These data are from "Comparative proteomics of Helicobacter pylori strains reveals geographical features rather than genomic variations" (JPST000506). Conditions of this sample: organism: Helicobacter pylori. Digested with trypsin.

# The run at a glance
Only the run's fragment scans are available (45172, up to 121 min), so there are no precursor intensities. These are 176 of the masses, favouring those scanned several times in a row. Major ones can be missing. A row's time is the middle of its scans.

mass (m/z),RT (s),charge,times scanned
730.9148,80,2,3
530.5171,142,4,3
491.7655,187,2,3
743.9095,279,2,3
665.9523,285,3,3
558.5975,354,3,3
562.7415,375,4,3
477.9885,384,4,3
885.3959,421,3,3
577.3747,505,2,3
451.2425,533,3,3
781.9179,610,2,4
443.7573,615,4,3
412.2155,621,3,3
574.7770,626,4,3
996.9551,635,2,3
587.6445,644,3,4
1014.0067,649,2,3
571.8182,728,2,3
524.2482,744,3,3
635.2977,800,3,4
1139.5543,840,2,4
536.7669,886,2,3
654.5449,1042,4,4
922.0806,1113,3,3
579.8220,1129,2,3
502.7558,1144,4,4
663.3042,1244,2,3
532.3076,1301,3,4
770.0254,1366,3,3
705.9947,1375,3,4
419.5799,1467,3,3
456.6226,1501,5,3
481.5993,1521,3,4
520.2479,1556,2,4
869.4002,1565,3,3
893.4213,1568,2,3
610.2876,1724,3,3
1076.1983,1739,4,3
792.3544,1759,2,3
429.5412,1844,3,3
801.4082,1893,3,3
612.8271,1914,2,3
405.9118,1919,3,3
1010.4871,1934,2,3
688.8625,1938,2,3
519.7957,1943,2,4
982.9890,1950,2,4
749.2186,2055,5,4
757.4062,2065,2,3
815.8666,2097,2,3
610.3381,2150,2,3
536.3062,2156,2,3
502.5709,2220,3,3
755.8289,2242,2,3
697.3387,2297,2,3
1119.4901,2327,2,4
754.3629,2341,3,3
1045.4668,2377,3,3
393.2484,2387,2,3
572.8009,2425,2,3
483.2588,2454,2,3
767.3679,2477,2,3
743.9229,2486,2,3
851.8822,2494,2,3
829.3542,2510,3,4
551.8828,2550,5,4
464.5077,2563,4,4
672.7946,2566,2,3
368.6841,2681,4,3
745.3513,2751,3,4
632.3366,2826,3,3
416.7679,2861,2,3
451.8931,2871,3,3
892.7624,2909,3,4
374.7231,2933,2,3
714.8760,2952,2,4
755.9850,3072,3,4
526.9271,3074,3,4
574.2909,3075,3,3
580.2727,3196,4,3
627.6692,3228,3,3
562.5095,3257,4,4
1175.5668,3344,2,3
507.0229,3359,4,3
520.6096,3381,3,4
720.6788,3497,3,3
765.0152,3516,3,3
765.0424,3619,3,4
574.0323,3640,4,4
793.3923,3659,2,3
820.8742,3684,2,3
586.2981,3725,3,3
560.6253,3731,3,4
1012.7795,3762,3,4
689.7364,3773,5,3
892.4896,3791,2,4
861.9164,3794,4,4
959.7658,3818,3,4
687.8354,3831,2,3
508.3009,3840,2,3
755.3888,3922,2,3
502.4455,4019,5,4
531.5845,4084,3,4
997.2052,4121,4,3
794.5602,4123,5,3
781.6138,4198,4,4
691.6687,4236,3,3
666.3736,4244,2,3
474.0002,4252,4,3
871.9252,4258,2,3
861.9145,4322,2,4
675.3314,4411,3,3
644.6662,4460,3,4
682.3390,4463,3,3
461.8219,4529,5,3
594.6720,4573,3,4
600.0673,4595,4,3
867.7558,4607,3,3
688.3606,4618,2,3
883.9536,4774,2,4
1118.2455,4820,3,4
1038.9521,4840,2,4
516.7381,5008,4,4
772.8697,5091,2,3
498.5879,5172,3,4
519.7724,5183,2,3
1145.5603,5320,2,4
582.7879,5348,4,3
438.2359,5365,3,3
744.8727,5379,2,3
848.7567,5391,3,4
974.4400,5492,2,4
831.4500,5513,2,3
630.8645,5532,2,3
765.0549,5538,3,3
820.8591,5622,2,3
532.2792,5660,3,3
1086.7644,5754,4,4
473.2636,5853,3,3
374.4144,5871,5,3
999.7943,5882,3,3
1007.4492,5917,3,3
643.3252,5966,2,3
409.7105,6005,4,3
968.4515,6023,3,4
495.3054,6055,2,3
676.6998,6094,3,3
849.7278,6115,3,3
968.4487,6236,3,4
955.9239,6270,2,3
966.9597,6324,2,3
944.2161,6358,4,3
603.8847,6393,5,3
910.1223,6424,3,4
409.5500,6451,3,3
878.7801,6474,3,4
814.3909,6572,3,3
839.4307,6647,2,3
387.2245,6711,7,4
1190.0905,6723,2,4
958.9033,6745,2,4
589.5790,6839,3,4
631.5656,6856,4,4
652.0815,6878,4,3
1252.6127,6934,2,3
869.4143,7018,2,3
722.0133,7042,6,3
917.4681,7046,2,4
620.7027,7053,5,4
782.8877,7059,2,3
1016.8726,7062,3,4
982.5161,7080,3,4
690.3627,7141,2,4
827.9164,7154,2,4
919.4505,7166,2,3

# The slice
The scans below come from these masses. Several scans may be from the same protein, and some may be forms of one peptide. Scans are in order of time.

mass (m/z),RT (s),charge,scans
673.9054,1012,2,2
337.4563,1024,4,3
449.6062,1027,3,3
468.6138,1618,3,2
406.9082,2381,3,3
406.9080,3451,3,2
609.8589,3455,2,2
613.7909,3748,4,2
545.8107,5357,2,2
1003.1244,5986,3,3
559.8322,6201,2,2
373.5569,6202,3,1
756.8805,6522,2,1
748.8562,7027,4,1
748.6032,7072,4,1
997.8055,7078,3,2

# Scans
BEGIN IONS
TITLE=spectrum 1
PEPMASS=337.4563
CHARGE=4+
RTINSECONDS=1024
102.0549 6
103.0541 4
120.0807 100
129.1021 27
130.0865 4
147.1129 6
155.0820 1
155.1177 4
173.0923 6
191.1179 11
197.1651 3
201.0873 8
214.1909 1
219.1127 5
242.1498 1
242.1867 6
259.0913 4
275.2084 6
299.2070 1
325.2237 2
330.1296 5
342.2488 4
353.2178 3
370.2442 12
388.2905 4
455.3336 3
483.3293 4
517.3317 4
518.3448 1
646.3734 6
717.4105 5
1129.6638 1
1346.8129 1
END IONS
Interpretation: KLGALFAEELKK, 99%
From: Large ribosomal subunit protein uL18 (rplR, P56043)
Peak annotations:
- 102.0549: imm. E
- 120.0807: imm. F
- 129.1021: y1-18
- 130.0865: y1-17
- 147.1129: y1
- 173.0923: internal AE-28
- 191.1179: internal FA-28
- 201.0873: internal AE
- 214.1909: a2
- 219.1127: internal FA
- 242.1498: internal LGA
- 242.1867: b2
- 259.0913: internal EE
- 275.2084: y2
- 299.2070: b3
- 330.1296: internal AEE
- 342.2488: a4
- 353.2178: b4-17
- 370.2442: b4
- 388.2905: y3
- 455.3336: a5
- 483.3293: b5
- 517.3317: y4
- 646.3734: y5
- 717.4105: y6

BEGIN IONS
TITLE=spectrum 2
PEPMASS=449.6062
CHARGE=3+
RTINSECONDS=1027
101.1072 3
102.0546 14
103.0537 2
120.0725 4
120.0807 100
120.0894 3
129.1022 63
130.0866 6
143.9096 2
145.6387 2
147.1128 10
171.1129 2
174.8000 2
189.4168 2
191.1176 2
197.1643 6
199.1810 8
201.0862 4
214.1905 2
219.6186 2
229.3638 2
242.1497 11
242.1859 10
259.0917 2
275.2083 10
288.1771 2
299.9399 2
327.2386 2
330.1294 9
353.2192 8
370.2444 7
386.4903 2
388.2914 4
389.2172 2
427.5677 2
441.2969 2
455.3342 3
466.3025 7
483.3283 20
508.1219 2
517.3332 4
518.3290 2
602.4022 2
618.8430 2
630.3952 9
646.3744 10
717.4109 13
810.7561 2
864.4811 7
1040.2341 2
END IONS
Same neutral mass as scan 1, in a different charge state and at about the same time. Shared peaks include scan 1's b4, b5, y1, y2, y3, y4, y5 and y6.
Interpretation: KLGALFAEELKK, 99%
From: Large ribosomal subunit protein uL18 (rplR, P56043)
Peak annotations:
- 101.1072: a1
- 102.0546: imm. E
- 120.0807: imm. F
- 129.1022: y1-18
- 130.0866: y1-17
- 147.1128: y1
- 171.1129: internal LG
- 201.0862: internal AE
- 214.1905: a2
- 242.1497: internal LGA
- 242.1859: b2
- 259.0917: internal EE
- 275.2083: y2
- 330.1294: internal AEE
- 353.2192: b4-17
- 370.2444: b4
- 388.2914: y3
- 389.2172: internal GALF
- 455.3342: a5
- 466.3025: b5-17
- 483.3283: b5
- 517.3332: y4
- 602.4022: a6
- 630.3952: b6
- 646.3744: y5
- 717.4109: y6
- 864.4811: y7

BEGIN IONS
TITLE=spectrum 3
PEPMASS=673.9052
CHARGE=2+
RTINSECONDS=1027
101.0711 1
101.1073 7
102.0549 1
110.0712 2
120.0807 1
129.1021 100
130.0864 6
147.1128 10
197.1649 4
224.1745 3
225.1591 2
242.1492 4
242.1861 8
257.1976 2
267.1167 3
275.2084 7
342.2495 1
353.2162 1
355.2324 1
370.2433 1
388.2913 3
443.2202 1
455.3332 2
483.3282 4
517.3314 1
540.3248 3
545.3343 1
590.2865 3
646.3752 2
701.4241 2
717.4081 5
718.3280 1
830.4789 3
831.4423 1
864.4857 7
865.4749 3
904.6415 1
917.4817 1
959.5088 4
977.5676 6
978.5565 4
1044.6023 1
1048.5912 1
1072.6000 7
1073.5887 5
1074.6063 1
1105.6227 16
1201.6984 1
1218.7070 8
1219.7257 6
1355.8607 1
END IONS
The same neutral mass as scan 1, in a different charge state and at about the same time. The peaks in common include that scan's b4, b5, y1, y2, y3, y4, y5 and y6.
Interpretation: KLGALFAEELKK, 99%
From: Large ribosomal subunit protein uL18 (rplR, P56043)
Peak annotations:
- 101.1073: a1
- 102.0549: imm. E
- 120.0807: imm. F
- 129.1021: y1-18
- 130.0864: y1-17
- 147.1128: y1
- 224.1745: b2-18
- 225.1591: b2-17
- 242.1492: internal LGA
- 242.1861: b2
- 257.1976: y2-18
- 275.2084: y2
- 342.2495: a4
- 353.2162: b4-17
- 355.2324: internal LGAL
- 370.2433: b4
- 388.2913: y3
- 455.3332: a5
- 483.3282: b5
- 517.3314: y4
- 646.3752: y5
- 701.4241: b7
- 717.4081: y6
- 830.4789: b8
- 864.4857: y7
- 959.5088: b9
- 977.5676: y8
- 1044.6023: a10
- 1048.5912: y9
- 1072.6000: b10
- 1105.6227: y10
- 1201.6984: y11-17
- 1218.7070: y11

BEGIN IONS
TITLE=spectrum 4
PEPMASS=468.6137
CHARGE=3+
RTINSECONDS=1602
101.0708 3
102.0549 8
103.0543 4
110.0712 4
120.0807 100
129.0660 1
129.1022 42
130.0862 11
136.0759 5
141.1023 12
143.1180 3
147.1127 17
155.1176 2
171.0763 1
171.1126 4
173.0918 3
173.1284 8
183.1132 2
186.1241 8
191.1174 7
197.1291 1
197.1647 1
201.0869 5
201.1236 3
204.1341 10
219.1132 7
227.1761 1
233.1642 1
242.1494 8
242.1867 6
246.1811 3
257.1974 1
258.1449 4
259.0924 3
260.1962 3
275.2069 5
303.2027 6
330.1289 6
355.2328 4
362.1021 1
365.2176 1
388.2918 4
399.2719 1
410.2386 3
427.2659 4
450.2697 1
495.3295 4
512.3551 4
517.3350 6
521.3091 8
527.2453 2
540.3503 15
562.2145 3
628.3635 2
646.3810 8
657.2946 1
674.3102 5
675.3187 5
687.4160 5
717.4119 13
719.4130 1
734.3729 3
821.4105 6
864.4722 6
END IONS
Interpretation: [+57.0215]-KLGALFAEELKK, 45%; else K[+57.0215]LGALFAEELKK, 10%
Positional isomers that this scan does not fully resolve.
From: Large ribosomal subunit protein uL18 (rplR, P56043), if the peptide is right
Peak annotations, assuming the first:
- 101.0708: internal GA-28
- 102.0549: imm. E
- 120.0807: imm. F
- 129.0660: internal GA
- 129.1022: y1-18
- 130.0862: y1-17
- 141.1023: b2-18(2+)
- 143.1180: internal LG-28
- 147.1127: y1
- 171.1126: internal LG
- 173.0918: internal AE-28
- 186.1241: b1
- 191.1174: internal FA-28
- 201.0869: internal AE
- 219.1132: internal FA
- 242.1494: internal LGA
- 242.1867: internal LK
- 257.1974: y2-18
- 259.0924: internal EE
- 275.2069: y2
- 330.1289: internal AEE
- 355.2328: internal LGAL
- 388.2918: y3
- 399.2719: a4
- 410.2386: b4-17
- 427.2659: b4
- 512.3551: a5
- 517.3350: y4
- 540.3503: b5
- 628.3635: y5-18
- 646.3810: y5
- 687.4160: b6
- 717.4119: y6
- 864.4722: y7

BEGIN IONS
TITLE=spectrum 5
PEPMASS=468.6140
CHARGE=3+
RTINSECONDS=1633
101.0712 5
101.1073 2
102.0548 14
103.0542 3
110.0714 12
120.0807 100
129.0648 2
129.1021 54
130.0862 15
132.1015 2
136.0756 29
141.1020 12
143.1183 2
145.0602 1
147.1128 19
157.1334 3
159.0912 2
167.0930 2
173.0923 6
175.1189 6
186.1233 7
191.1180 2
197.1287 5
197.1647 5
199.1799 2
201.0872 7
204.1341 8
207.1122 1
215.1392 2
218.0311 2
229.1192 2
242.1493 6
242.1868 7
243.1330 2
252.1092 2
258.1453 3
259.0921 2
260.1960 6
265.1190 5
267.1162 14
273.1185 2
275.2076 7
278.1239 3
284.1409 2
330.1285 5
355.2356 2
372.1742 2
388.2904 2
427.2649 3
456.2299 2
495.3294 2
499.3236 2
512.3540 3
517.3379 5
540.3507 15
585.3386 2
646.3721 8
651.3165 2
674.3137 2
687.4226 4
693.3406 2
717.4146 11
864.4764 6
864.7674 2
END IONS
Interpretation: [+57.0215]-KLGALFAEELKK, 40%; else K[+57.0215]LGALFAEELKK, 10%
Positional isomers that this scan does not fully resolve.
From: Large ribosomal subunit protein uL18 (rplR, P56043), if the peptide is right
Peak annotations, assuming the first:
- 101.0712: internal GA-28
- 101.1073: imm. K
- 102.0548: imm. E
- 120.0807: imm. F
- 129.0648: internal GA
- 129.1021: y1-18
- 130.0862: y1-17
- 141.1020: b2-18(2+)
- 147.1128: y1
- 173.0923: internal AE-28
- 186.1233: b1
- 201.0872: internal AE
- 215.1392: internal EL-28
- 242.1493: internal LGA
- 242.1868: internal LK
- 243.1330: internal EL
- 259.0921: internal EE
- 275.2076: y2
- 330.1285: internal AEE
- 355.2356: internal LGAL
- 372.1742: internal EEL
- 388.2904: y3
- 427.2649: b4
- 499.3236: y4-18
- 512.3540: a5
- 517.3379: y4
- 540.3507: b5
- 646.3721: y5
- 687.4226: b6
- 717.4146: y6
- 864.4764: y7

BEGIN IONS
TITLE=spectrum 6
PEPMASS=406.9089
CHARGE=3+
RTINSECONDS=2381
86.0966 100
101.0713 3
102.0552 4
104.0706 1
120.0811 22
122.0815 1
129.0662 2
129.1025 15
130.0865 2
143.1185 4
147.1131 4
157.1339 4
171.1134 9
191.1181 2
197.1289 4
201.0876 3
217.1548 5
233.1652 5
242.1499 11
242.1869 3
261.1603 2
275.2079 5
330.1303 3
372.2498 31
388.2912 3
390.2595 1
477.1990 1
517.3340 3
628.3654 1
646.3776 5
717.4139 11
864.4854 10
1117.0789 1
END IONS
Compared with scan 3, this peptide measures about 128.09 Da lighter. Shared peaks include scan 3's y1, y2, y3, y4, y5, y6 and y7. Shifted by that mass: scan 3's b4 to 242.1499 (b3 here).
Interpretation: LGALFAEELKK, 99%
From: Large ribosomal subunit protein uL18 (rplR, P56043)
Peak annotations:
- 86.0966: imm. L/I
- 101.0713: internal GA-28
- 102.0552: imm. E
- 120.0811: imm. F
- 129.0662: internal GA
- 129.1025: y1-18
- 130.0865: y1-17
- 143.1185: a2
- 147.1131: y1
- 171.1134: b2
- 201.0876: internal AE
- 233.1652: internal LF-28
- 242.1499: b3
- 242.1869: internal LK
- 261.1603: internal LF
- 275.2079: y2
- 330.1303: internal AEE
- 388.2912: y3
- 477.1990: internal FAEE
- 517.3340: y4
- 628.3654: y5-18
- 646.3776: y5
- 717.4139: y6
- 864.4854: y7

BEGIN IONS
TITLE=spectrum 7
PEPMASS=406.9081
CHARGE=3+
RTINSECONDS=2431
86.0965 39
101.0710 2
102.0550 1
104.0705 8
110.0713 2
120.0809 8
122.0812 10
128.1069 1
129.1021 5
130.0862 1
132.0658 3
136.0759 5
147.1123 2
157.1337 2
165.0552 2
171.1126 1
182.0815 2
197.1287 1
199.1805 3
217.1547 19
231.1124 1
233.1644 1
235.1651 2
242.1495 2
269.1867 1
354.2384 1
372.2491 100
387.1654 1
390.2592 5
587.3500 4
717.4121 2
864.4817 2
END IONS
The same precursor as scan 6. Recurring here: scan 6's b2, b3, y1, y6 and y7.
Interpretation: LGALFAEELKK, 99%
From: Large ribosomal subunit protein uL18 (rplR, P56043)
Peak annotations:
- 86.0965: imm. L/I
- 102.0550: imm. E
- 120.0809: imm. F
- 129.1021: y1-18
- 130.0862: y1-17
- 147.1123: y1
- 171.1126: b2
- 242.1495: b3
- 717.4121: y6
- 864.4817: y7

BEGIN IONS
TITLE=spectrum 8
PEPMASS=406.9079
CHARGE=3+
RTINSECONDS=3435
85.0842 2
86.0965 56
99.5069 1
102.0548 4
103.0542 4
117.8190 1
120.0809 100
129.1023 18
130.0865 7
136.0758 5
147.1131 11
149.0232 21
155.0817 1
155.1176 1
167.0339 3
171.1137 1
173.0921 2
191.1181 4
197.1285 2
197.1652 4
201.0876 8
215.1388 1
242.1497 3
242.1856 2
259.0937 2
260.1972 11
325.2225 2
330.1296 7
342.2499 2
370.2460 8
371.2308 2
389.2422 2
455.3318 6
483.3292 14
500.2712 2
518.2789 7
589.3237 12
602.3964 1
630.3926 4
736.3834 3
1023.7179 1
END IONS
Relative to scan 3, the neutral mass is about 128.09 Da lighter. The peaks in common include scan 3's b2, b4, b5 and y1. Shifted by that mass: that scan's y3 to 260.1972 (y2 here), y4 to 389.2422 (y3 here), y5 to 518.2789 (y4 here), y6 to 589.3237 (y5 here), y7 to 736.3834 (y6 here).
Interpretation: KLGALFAEELK, 99%
From: Large ribosomal subunit protein uL18 (rplR, P56043)
Peak annotations:
- 86.0965: imm. L/I
- 102.0548: imm. E
- 120.0809: imm. F
- 129.1023: y1-18
- 130.0865: y1-17
- 147.1131: y1
- 171.1137: internal LG
- 173.0921: internal AE-28
- 201.0876: internal AE
- 242.1497: internal LGA
- 242.1856: b2
- 259.0937: internal EE
- 260.1972: y2
- 330.1296: internal AEE
- 342.2499: a4
- 370.2460: b4
- 371.2308: y3-18
- 389.2422: y3
- 455.3318: a5
- 483.3292: b5
- 500.2712: y4-18
- 518.2789: y4
- 589.3237: y5
- 630.3926: b6
- 736.3834: y6

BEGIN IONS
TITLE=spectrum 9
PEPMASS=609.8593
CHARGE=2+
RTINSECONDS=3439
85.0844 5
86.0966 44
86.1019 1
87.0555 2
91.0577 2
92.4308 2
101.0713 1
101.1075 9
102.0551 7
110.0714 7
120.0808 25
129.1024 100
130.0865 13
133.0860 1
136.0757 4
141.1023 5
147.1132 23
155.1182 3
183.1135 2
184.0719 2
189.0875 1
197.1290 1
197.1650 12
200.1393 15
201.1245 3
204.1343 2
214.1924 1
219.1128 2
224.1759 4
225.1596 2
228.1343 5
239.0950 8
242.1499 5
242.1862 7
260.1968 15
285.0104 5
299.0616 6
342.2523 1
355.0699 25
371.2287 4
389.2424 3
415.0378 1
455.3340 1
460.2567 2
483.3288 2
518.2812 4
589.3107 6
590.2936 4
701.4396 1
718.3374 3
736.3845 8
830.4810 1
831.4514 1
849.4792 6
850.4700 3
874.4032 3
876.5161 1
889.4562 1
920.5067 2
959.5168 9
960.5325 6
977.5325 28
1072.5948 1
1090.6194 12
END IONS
Same neutral mass as scan 8, in a different charge state and at about the same time. The peaks in common include scan 8's b2, b5, y1, y2, y3, y4, y5 and y6.
Interpretation: KLGALFAEELK, 99%
From: Large ribosomal subunit protein uL18 (rplR, P56043)
Peak annotations:
- 86.0966: imm. L/I
- 101.1075: a1
- 102.0551: imm. E
- 120.0808: imm. F
- 129.1024: y1-18
- 130.0865: y1-17
- 147.1132: y1
- 214.1924: a2
- 219.1128: internal FA
- 224.1759: b2-18
- 225.1596: b2-17
- 242.1499: internal LGA
- 242.1862: b2
- 260.1968: y2
- 371.2287: y3-18
- 389.2424: y3
- 455.3340: a5
- 483.3288: b5
- 518.2812: y4
- 589.3107: y5
- 701.4396: b7
- 736.3845: y6
- 830.4810: b8
- 831.4514: y7-18
- 849.4792: y7
- 920.5067: y8
- 959.5168: b9
- 977.5325: y9
- 1072.5948: b10
- 1090.6194: y10

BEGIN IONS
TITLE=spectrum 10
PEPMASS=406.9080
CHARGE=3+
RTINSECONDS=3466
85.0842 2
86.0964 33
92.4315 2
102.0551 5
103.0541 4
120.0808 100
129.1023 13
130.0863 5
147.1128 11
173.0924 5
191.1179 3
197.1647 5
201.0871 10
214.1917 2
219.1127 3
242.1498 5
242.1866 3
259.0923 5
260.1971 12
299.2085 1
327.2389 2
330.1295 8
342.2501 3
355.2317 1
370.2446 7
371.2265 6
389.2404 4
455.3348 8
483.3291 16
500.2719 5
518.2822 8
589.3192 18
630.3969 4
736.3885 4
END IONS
Same precursor as scan 8. The peaks in common include scan 8's b5, b6, y1, y2, y3, y4, y5 and y6.
Interpretation: KLGALFAEELK, 99%
From: Large ribosomal subunit protein uL18 (rplR, P56043)
Peak annotations:
- 86.0964: imm. L/I
- 102.0551: imm. E
- 120.0808: imm. F
- 129.1023: y1-18
- 130.0863: y1-17
- 147.1128: y1
- 173.0924: internal AE-28
- 191.1179: internal FA-28
- 201.0871: internal AE
- 214.1917: a2
- 219.1127: internal FA
- 242.1498: internal LGA
- 242.1866: b2
- 259.0923: internal EE
- 260.1971: y2
- 299.2085: b3
- 330.1295: internal AEE
- 342.2501: a4
- 355.2317: internal LGAL
- 370.2446: b4
- 371.2265: y3-18
- 389.2404: y3
- 455.3348: a5
- 483.3291: b5
- 500.2719: y4-18
- 518.2822: y4
- 589.3192: y5
- 630.3969: b6
- 736.3885: y6

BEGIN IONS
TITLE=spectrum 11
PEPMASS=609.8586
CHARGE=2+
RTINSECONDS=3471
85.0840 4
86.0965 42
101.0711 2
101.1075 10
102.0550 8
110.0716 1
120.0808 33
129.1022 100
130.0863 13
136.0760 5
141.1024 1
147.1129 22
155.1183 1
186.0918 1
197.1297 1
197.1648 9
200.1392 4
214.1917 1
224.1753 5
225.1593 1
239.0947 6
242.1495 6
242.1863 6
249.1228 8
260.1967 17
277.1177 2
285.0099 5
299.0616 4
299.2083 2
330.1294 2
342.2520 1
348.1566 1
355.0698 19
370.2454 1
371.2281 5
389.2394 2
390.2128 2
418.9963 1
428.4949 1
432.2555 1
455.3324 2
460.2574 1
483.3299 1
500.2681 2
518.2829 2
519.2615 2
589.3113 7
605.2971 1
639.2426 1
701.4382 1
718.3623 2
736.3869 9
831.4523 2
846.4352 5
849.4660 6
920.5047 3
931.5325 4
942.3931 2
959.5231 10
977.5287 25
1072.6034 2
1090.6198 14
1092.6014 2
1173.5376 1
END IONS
The same neutral mass as scan 10, at another charge and at about the same time. Shared peaks include that scan's b3, b4, b5, y1, y2, y3, y4 and y6.
Interpretation: KLGALFAEELK, 99%
From: Large ribosomal subunit protein uL18 (rplR, P56043)
Peak annotations:
- 86.0965: imm. L/I
- 101.1075: a1
- 102.0550: imm. E
- 120.0808: imm. F
- 129.1022: y1-18
- 130.0863: y1-17
- 147.1129: y1
- 214.1917: a2
- 224.1753: b2-18
- 225.1593: b2-17
- 242.1495: internal LGA
- 242.1863: b2
- 260.1967: y2
- 299.2083: b3
- 330.1294: internal AEE
- 342.2520: a4
- 348.1566: internal FAE
- 370.2454: b4
- 371.2281: y3-18
- 389.2394: y3
- 455.3324: a5
- 483.3299: b5
- 500.2681: y4-18
- 518.2829: y4
- 701.4382: b7
- 736.3869: y6
- 849.4660: y7
- 920.5047: y8
- 959.5231: b9
- 977.5287: y9
- 1072.6034: b10
- 1090.6198: y10

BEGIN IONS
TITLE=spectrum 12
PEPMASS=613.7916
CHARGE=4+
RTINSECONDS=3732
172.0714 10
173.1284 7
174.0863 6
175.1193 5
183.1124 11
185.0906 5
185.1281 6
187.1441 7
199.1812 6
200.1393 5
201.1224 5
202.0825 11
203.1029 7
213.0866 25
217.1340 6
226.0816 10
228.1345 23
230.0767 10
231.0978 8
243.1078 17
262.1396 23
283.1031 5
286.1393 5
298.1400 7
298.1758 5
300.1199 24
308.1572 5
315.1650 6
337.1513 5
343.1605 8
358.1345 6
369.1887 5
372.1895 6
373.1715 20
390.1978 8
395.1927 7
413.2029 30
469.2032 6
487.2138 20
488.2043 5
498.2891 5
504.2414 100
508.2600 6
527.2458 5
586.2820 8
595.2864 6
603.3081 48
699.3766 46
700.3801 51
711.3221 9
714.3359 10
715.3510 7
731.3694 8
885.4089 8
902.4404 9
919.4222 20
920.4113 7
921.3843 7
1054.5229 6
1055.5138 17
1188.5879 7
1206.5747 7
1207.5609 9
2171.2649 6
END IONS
Interpretation: ETLNSLEQHTAYYGNQVNQDK, 90%
From: SabA family sialic acid-binding adhesin (RGC63_07145, A0AAW9KWM8)
Peak annotations:
- 172.0714: internal GN
- 173.1284: internal SL-28
- 174.0863: internal NS-28
- 183.1124: internal SL-18
- 200.1393: internal LN-28
- 201.1224: internal SL
- 202.0825: internal NS
- 203.1029: a2
- 213.0866: b2-18
- 228.1345: internal LN
- 231.0978: b2
- 243.1078: internal NQ
- 262.1396: y2
- 315.1650: internal LNS
- 358.1345: internal NQD
- 372.1895: y3-18
- 373.1715: y3-17
- 390.1978: y3
- 487.2138: y4-17
- 504.2414: y4
- 527.2458: b5-18
- 586.2820: y5-17
- 603.3081: y5
- 714.3359: y6-17
- 731.3694: y6
- 885.4089: y8-17
- 902.4404: y8
- 1206.5747: b11-18
- 1207.5609: b11-17

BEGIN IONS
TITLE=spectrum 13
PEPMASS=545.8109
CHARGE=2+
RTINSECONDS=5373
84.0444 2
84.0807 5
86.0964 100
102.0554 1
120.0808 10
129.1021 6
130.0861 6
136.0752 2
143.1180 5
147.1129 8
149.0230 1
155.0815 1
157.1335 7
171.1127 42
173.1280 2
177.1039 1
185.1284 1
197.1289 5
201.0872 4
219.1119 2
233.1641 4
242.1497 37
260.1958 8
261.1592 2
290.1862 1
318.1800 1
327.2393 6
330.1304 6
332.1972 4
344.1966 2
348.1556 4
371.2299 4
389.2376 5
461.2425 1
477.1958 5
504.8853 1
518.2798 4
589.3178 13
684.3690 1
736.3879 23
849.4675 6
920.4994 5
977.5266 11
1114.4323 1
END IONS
Compared with scan 8, this peptide measures about 128.09 Da lighter. Shared peaks include scan 8's y1, y2, y3, y4, y5 and y6. Moved by the same mass: that scan's b4 to 242.1497 (b3 here).
Interpretation: LGALFAEELK, 99%
From: Large ribosomal subunit protein uL18 (rplR, P56043)
Peak annotations:
- 84.0444: imm. E-18
- 84.0807: imm. K-17
- 86.0964: imm. L/I
- 102.0554: imm. E
- 120.0808: imm. F
- 129.1021: y1-18
- 130.0861: y1-17
- 143.1180: a2
- 147.1129: y1
- 157.1335: internal AL-28
- 171.1127: b2
- 185.1284: internal AL
- 201.0872: internal AE
- 219.1119: internal FA
- 233.1641: internal LF-28
- 242.1497: b3
- 260.1958: y2
- 261.1592: internal LF
- 330.1304: internal AEE
- 332.1972: internal ALF
- 348.1556: internal FAE
- 371.2299: y3-18
- 389.2376: y3
- 477.1958: internal FAEE
- 518.2798: y4
- 589.3178: y5
- 684.3690: b7-18
- 736.3879: y6
- 849.4675: y7
- 920.4994: y8
- 977.5266: y9

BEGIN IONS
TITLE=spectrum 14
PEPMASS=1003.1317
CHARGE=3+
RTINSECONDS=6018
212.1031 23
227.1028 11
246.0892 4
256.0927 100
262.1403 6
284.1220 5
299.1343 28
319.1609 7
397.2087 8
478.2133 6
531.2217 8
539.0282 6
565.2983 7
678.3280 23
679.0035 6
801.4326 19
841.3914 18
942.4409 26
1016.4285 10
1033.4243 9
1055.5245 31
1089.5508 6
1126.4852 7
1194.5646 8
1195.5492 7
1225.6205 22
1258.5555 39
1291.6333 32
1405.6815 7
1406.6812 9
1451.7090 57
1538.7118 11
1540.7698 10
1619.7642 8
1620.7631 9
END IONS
Interpretation: SLQNM[+15.9949]THSTQNPNSPEGLLTYSLDTDK, 90%
From: SabA family sialic acid-binding adhesin (RGC63_07145, A0AAW9KWM8) (or a close relative)
Peak annotations:
- 212.1031: internal NP
- 227.1028: internal PE
- 262.1403: y2
- 284.1220: internal PEG
- 299.1343: internal PNS
- 397.2087: internal PEGL
- 478.2133: y4
- 678.3280: y6
- 841.3914: y7
- 942.4409: y8
- 1016.4285: b9
- 1055.5245: y9
- 1126.4852: b10-18
- 1225.6205: y11
- 1258.5555: b11
- 1451.7090: y13

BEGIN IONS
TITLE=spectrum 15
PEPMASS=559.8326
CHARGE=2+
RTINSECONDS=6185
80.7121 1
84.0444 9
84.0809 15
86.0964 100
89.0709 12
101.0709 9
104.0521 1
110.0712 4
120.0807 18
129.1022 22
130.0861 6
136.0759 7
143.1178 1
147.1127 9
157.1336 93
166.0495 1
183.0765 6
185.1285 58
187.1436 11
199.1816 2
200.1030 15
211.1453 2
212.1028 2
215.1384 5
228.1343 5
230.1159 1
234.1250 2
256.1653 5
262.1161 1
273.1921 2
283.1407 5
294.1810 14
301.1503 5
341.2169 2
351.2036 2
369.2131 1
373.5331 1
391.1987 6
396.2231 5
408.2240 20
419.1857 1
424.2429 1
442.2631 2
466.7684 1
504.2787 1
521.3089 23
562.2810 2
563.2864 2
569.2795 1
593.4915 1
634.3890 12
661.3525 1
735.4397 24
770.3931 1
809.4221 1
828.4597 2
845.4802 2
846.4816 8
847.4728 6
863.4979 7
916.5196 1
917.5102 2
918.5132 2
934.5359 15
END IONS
Interpretation: ALAQTILNFK, 99%
From: SabA family sialic acid-binding adhesin (RGC63_07145, A0AAW9KWM8)
Peak annotations:
- 84.0444: imm. Q-17
- 84.0809: imm. K-17
- 86.0964: imm. L/I
- 101.0709: imm. Q
- 120.0807: imm. F
- 129.1022: y1-18
- 130.0861: y1-17
- 147.1127: y1
- 157.1336: a2
- 185.1285: b2
- 187.1436: internal TI-28
- 200.1030: internal AQ
- 215.1384: internal TI
- 228.1343: internal LN
- 234.1250: internal NF-28
- 256.1653: b3
- 262.1161: internal NF
- 283.1407: internal AQT-18
- 294.1810: y2
- 301.1503: internal AQT
- 341.2169: internal ILN
- 391.1987: y3-17
- 408.2240: y3
- 442.2631: internal TILN
- 504.2787: y4-17
- 521.3089: y4
- 634.3890: y5
- 735.4397: y6
- 845.4802: y7-18
- 863.4979: y7
- 916.5196: y8-18
- 917.5102: y8-17
- 918.5132: y8-17 13C
- 934.5359: y8

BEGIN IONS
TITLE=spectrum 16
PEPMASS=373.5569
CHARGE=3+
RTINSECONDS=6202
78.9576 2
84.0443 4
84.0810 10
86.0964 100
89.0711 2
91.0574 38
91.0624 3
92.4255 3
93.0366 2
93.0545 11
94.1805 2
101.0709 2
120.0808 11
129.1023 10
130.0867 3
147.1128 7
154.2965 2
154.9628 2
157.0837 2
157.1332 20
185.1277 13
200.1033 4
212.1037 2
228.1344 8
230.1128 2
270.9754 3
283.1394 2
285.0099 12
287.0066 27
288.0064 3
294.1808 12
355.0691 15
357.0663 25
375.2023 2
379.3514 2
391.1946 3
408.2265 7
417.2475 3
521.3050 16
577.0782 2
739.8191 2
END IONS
The same neutral mass as scan 15, in a different charge state and at about the same time. Shared peaks include scan 15's b2, y1, y2, y3 and y4.
Interpretation: ALAQTILNFK, 98%
From: SabA family sialic acid-binding adhesin (RGC63_07145, A0AAW9KWM8)
Peak annotations:
- 84.0443: imm. Q-17
- 84.0810: imm. K-17
- 86.0964: imm. L/I
- 101.0709: imm. Q
- 120.0808: imm. F
- 129.1023: y1-18
- 130.0867: y1-17
- 147.1128: y1
- 157.1332: a2
- 185.1277: b2
- 200.1033: internal AQ
- 212.1037: internal QT-18
- 228.1344: internal LN
- 230.1128: internal QT
- 294.1808: y2
- 375.2023: internal LNF
- 391.1946: y3-17
- 408.2265: y3
- 521.3050: y4

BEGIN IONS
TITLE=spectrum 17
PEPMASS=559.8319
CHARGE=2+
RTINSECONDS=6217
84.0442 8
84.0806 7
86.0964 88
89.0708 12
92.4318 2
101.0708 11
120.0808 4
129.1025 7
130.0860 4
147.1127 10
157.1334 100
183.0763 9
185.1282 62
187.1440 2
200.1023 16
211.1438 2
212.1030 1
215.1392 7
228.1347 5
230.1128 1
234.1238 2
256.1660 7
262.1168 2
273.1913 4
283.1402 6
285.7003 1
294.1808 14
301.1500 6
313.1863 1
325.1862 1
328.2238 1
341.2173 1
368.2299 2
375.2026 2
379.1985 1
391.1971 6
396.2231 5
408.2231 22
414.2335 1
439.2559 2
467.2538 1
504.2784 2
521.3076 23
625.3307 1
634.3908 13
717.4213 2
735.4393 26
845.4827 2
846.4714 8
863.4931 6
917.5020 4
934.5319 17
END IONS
Same neutral mass as scan 16, in a different charge state and at about the same time. Shared peaks include that scan's b2, y1, y2, y3 and y4.
Interpretation: ALAQTILNFK, 99%
From: SabA family sialic acid-binding adhesin (RGC63_07145, A0AAW9KWM8)
Peak annotations:
- 84.0442: imm. Q-17
- 84.0806: imm. K-17
- 86.0964: imm. L/I
- 101.0708: imm. Q
- 120.0808: imm. F
- 129.1025: y1-18
- 130.0860: y1-17
- 147.1127: y1
- 157.1334: a2
- 185.1282: b2
- 187.1440: internal TI-28
- 200.1023: internal AQ
- 212.1030: internal QT-18
- 215.1392: internal TI
- 228.1347: internal LN
- 230.1128: internal QT
- 234.1238: internal NF-28
- 256.1660: b3
- 262.1168: internal NF
- 283.1402: internal AQT-18
- 294.1808: y2
- 301.1500: internal AQT
- 313.1863: internal LAQ
- 328.2238: internal TIL
- 341.2173: internal ILN
- 375.2026: internal LNF
- 391.1971: y3-17
- 408.2231: y3
- 414.2335: internal LAQT
- 504.2784: y4-17
- 521.3076: y4
- 634.3908: y5
- 717.4213: y6-18
- 735.4393: y6
- 845.4827: y7-18
- 846.4714: y7-17
- 863.4931: y7
- 917.5020: y8-17
- 934.5319: y8

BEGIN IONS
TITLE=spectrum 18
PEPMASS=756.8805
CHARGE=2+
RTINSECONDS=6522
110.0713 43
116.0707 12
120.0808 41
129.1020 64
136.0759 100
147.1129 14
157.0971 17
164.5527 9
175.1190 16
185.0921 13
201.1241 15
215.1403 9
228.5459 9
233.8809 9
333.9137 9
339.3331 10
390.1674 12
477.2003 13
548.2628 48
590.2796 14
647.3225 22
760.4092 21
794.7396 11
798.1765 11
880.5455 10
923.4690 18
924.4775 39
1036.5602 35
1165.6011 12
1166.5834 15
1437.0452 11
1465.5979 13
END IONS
Interpretation: SPYELYLVGGC[+57.0215]VR, 99%
From: Polynucleotide adenylyltransferase (B0X64_01885, A0A4Y4XN72)
Peak annotations:
- 136.0759: imm. Y
- 157.0971: a2
- 175.1190: y1
- 185.0921: b2
- 390.1674: internal PYE
- 477.2003: b4
- 548.2628: y5
- 590.2796: b5
- 647.3225: y6
- 760.4092: y7
- 923.4690: y8
- 1036.5602: y9
- 1165.6011: y10

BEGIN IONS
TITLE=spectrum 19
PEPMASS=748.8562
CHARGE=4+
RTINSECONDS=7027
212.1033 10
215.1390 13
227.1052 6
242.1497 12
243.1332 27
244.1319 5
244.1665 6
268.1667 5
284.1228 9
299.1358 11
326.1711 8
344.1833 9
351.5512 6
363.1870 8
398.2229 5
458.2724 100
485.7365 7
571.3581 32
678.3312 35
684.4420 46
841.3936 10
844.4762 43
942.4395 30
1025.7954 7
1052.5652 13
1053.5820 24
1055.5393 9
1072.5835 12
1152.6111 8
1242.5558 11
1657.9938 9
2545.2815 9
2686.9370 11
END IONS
Interpretation: SLQNMTHSTQNPNSPEGLLTYSLDTDK isolated at M+1, 60%
From: SabA family sialic acid-binding adhesin (RGC63_07145, A0AAW9KWM8) (or a close relative), if the peptide is right
Peak annotations:
- 244.1319: y2-18
- 363.1870: y3
- 678.3312: y6
- 841.3936: y7
- 942.4395: y8
- 1242.5558: b11

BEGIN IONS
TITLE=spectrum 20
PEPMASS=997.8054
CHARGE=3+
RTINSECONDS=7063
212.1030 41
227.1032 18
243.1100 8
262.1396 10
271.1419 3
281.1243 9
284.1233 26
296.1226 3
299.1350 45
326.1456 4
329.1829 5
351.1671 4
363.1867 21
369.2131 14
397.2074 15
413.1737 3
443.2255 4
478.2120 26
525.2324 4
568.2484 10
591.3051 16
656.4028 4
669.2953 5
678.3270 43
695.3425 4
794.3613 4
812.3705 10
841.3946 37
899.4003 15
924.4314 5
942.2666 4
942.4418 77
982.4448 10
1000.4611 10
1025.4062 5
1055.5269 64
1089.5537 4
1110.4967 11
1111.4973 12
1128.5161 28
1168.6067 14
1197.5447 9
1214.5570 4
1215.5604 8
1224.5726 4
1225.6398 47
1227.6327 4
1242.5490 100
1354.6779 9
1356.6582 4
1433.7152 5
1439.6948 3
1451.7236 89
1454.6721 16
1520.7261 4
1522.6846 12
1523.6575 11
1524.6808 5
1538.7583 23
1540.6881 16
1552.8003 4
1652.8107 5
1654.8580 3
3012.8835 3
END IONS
Compared with scan 14, this peptide measures about 15.98 Da lighter. Shared peaks include scan 14's y2, y4, y6, y7, y8, y9, y11 and y13. Moved by the same mass: that scan's b9 to 1000.4611, b11 to 1242.5490.
Interpretation: SLQNMTHSTQNPNSPEGLLTYSLDTDK, 99%
From: SabA family sialic acid-binding adhesin (RGC63_07145, A0AAW9KWM8) (or a close relative)
Peak annotations:
- 212.1030: internal NP
- 227.1032: internal PE
- 243.1100: internal QN
- 262.1396: y2
- 281.1243: internal PNS-18
- 284.1233: internal PEG
- 299.1350: internal PNS
- 326.1456: internal THS
- 329.1829: b3
- 363.1867: y3
- 397.2074: internal PEGL
- 443.2255: b4
- 478.2120: y4
- 525.2324: internal PNSPE
- 591.3051: y5
- 678.3270: y6
- 794.3613: b7-18
- 812.3705: b7
- 841.3946: y7
- 899.4003: b8
- 924.4314: y8-18
- 942.4418: y8
- 982.4448: b9-18
- 1000.4611: b9
- 1055.5269: y9
- 1110.4967: b10-18
- 1111.4973: b10-17
- 1128.5161: b10
- 1168.6067: y10
- 1214.5570: a11
- 1225.6398: y11
- 1242.5490: b11
- 1354.6779: y12
- 1356.6582: b25-18(2+)
- 1433.7152: y13-18
- 1451.7236: y13
- 1520.7261: y14-18
- 1522.6846: b14-18
- 1523.6575: b14-17
- 1538.7583: y14
- 1540.6881: b14
- 1652.8107: y15

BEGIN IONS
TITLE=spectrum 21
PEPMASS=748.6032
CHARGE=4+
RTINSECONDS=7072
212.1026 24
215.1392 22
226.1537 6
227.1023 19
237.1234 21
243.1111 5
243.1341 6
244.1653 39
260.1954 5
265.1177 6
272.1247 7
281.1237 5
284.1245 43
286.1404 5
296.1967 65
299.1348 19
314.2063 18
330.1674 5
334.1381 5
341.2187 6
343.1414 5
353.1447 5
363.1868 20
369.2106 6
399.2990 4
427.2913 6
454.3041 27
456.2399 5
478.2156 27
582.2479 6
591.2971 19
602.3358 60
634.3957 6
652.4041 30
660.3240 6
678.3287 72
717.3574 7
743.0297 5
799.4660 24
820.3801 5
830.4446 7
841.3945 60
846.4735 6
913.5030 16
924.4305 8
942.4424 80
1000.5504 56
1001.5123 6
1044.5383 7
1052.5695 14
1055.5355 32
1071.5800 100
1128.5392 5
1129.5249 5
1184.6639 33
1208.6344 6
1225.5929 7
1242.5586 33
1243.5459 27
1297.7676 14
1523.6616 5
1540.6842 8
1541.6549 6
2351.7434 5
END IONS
Same neutral mass as scan 20, in a different charge state and at about the same time. Shared peaks include that scan's b14, y3, y4, y5, y6, y7, y8 and y9.
Interpretation: SLQNMTHSTQNPNSPEGLLTYSLDTDK, 90%
From: SabA family sialic acid-binding adhesin (RGC63_07145, A0AAW9KWM8) (or a close relative)
Peak annotations:
- 281.1237: internal PNS-18
- 284.1245: internal PEG
- 299.1348: internal PNS
- 330.1674: internal LDT
- 363.1868: y3
- 478.2156: y4
- 591.2971: y5
- 660.3240: y6-18
- 678.3287: y6
- 717.3574: y13-18(2+)
- 841.3945: y7
- 924.4305: y8-18
- 942.4424: y8
- 1055.5355: y9
- 1242.5586: b11
- 1523.6616: b14-17
- 1540.6842: b14
Probable second peptide in the scan: VTLIASNFPTPLPK/2 at m/z 749.44, with y2 244.1653, b3 314.2063, b4 427.2913, y4 454.3041, y6 652.4041, b8 846.4735, y9 1000.5504, y10 1071.5800, y11 1184.6639

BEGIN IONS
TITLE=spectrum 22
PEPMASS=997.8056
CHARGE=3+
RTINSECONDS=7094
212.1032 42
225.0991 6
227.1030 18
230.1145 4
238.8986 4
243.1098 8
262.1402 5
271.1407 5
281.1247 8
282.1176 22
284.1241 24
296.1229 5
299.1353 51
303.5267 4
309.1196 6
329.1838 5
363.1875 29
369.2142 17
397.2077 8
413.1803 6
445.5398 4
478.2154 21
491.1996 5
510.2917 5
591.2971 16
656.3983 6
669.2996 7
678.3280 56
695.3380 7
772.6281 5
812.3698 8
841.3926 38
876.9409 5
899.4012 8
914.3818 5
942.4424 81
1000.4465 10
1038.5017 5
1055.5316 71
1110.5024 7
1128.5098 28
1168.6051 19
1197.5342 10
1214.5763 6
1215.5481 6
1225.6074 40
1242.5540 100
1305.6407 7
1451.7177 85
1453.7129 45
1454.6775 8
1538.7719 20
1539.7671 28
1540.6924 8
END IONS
The same precursor as scan 20. The peaks in common include scan 20's y5, y6, y7, y8, y9, y10, y13 and y14.
Interpretation: SLQNMTHSTQNPNSPEGLLTYSLDTDK, 99%
From: SabA family sialic acid-binding adhesin (RGC63_07145, A0AAW9KWM8) (or a close relative)
Peak annotations:
- 212.1032: internal NP
- 225.0991: internal HS
- 227.1030: internal PE
- 230.1145: internal TQ
- 243.1098: internal QN
- 262.1402: y2
- 281.1247: internal PNS-18
- 284.1241: internal PEG
- 299.1353: internal PNS
- 329.1838: b3
- 363.1875: y3
- 397.2077: internal PEGL
- 413.1803: internal NPNS
- 478.2154: y4
- 510.2917: internal PEGLL
- 591.2971: y5
- 678.3280: y6
- 812.3698: b7
- 841.3926: y7
- 899.4012: b8
- 942.4424: y8
- 1000.4465: b9
- 1038.5017: y9-17
- 1055.5316: y9
- 1110.5024: b10-18
- 1128.5098: b10
- 1168.6051: y10
- 1242.5540: b11
- 1451.7177: y13
- 1538.7719: y14
- 1539.7671: y14 13C
- 1540.6924: b14

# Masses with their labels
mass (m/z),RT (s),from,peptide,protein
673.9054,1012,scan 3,KLGALFAEELKK,rplR
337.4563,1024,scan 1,KLGALFAEELKK,rplR
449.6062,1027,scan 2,KLGALFAEELKK,rplR
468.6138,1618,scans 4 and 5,[+57.0215]-KLGALFAEELKK (only a guess),"rplR, if the peptide is right"
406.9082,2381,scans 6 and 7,LGALFAEELKK,rplR
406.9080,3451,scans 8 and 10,KLGALFAEELK,rplR
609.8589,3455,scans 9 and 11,KLGALFAEELK,rplR
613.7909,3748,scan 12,ETLNSLEQHTAYYGNQVNQDK,SabA family sialic acid-binding adhesin (A0AAW9KWM8)
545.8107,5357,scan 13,LGALFAEELK,rplR
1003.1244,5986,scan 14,SLQNM[+15.9949]THSTQNPNSPEGLLTYSLDTDK,SabA family sialic acid-binding adhesin (A0AAW9KWM8) (or a close relative)
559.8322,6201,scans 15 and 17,ALAQTILNFK,SabA family sialic acid-binding adhesin (A0AAW9KWM8)
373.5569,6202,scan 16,ALAQTILNFK,SabA family sialic acid-binding adhesin (A0AAW9KWM8)
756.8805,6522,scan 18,SPYELYLVGGC[+57.0215]VR,Polynucleotide adenylyltransferase (A0A4Y4XN72)
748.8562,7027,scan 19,SLQNMTHSTQNPNSPEGLLTYSLDTDK isolated at M+1 (uncertain),"SabA family sialic acid-binding adhesin (A0AAW9KWM8) (or a close relative), if the peptide is right"
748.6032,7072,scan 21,SLQNMTHSTQNPNSPEGLLTYSLDTDK,SabA family sialic acid-binding adhesin (A0AAW9KWM8) (or a close relative)
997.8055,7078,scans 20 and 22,SLQNMTHSTQNPNSPEGLLTYSLDTDK,SabA family sialic acid-binding adhesin (A0AAW9KWM8) (or a close relative)

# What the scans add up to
- Scans 1, 2, 3, 6, 7, 8, 9, 10, 11 and 13: 4 peptides of Large ribosomal subunit protein uL18 (rplR, P56043). These scans cover residues 75-86 of its 119 residues. Scans 4 and 5 may belong here too.
- Scans 12, 14, 15, 16, 17, 20, 21 and 22: 3 peptides of SabA family sialic acid-binding adhesin (RGC63_07145, A0AAW9KWM8). These scans cover residues 404-434 and 459-485 of its 511 residues. 1 of the peptides could also come from a close relative. Scan 19 may belong here too.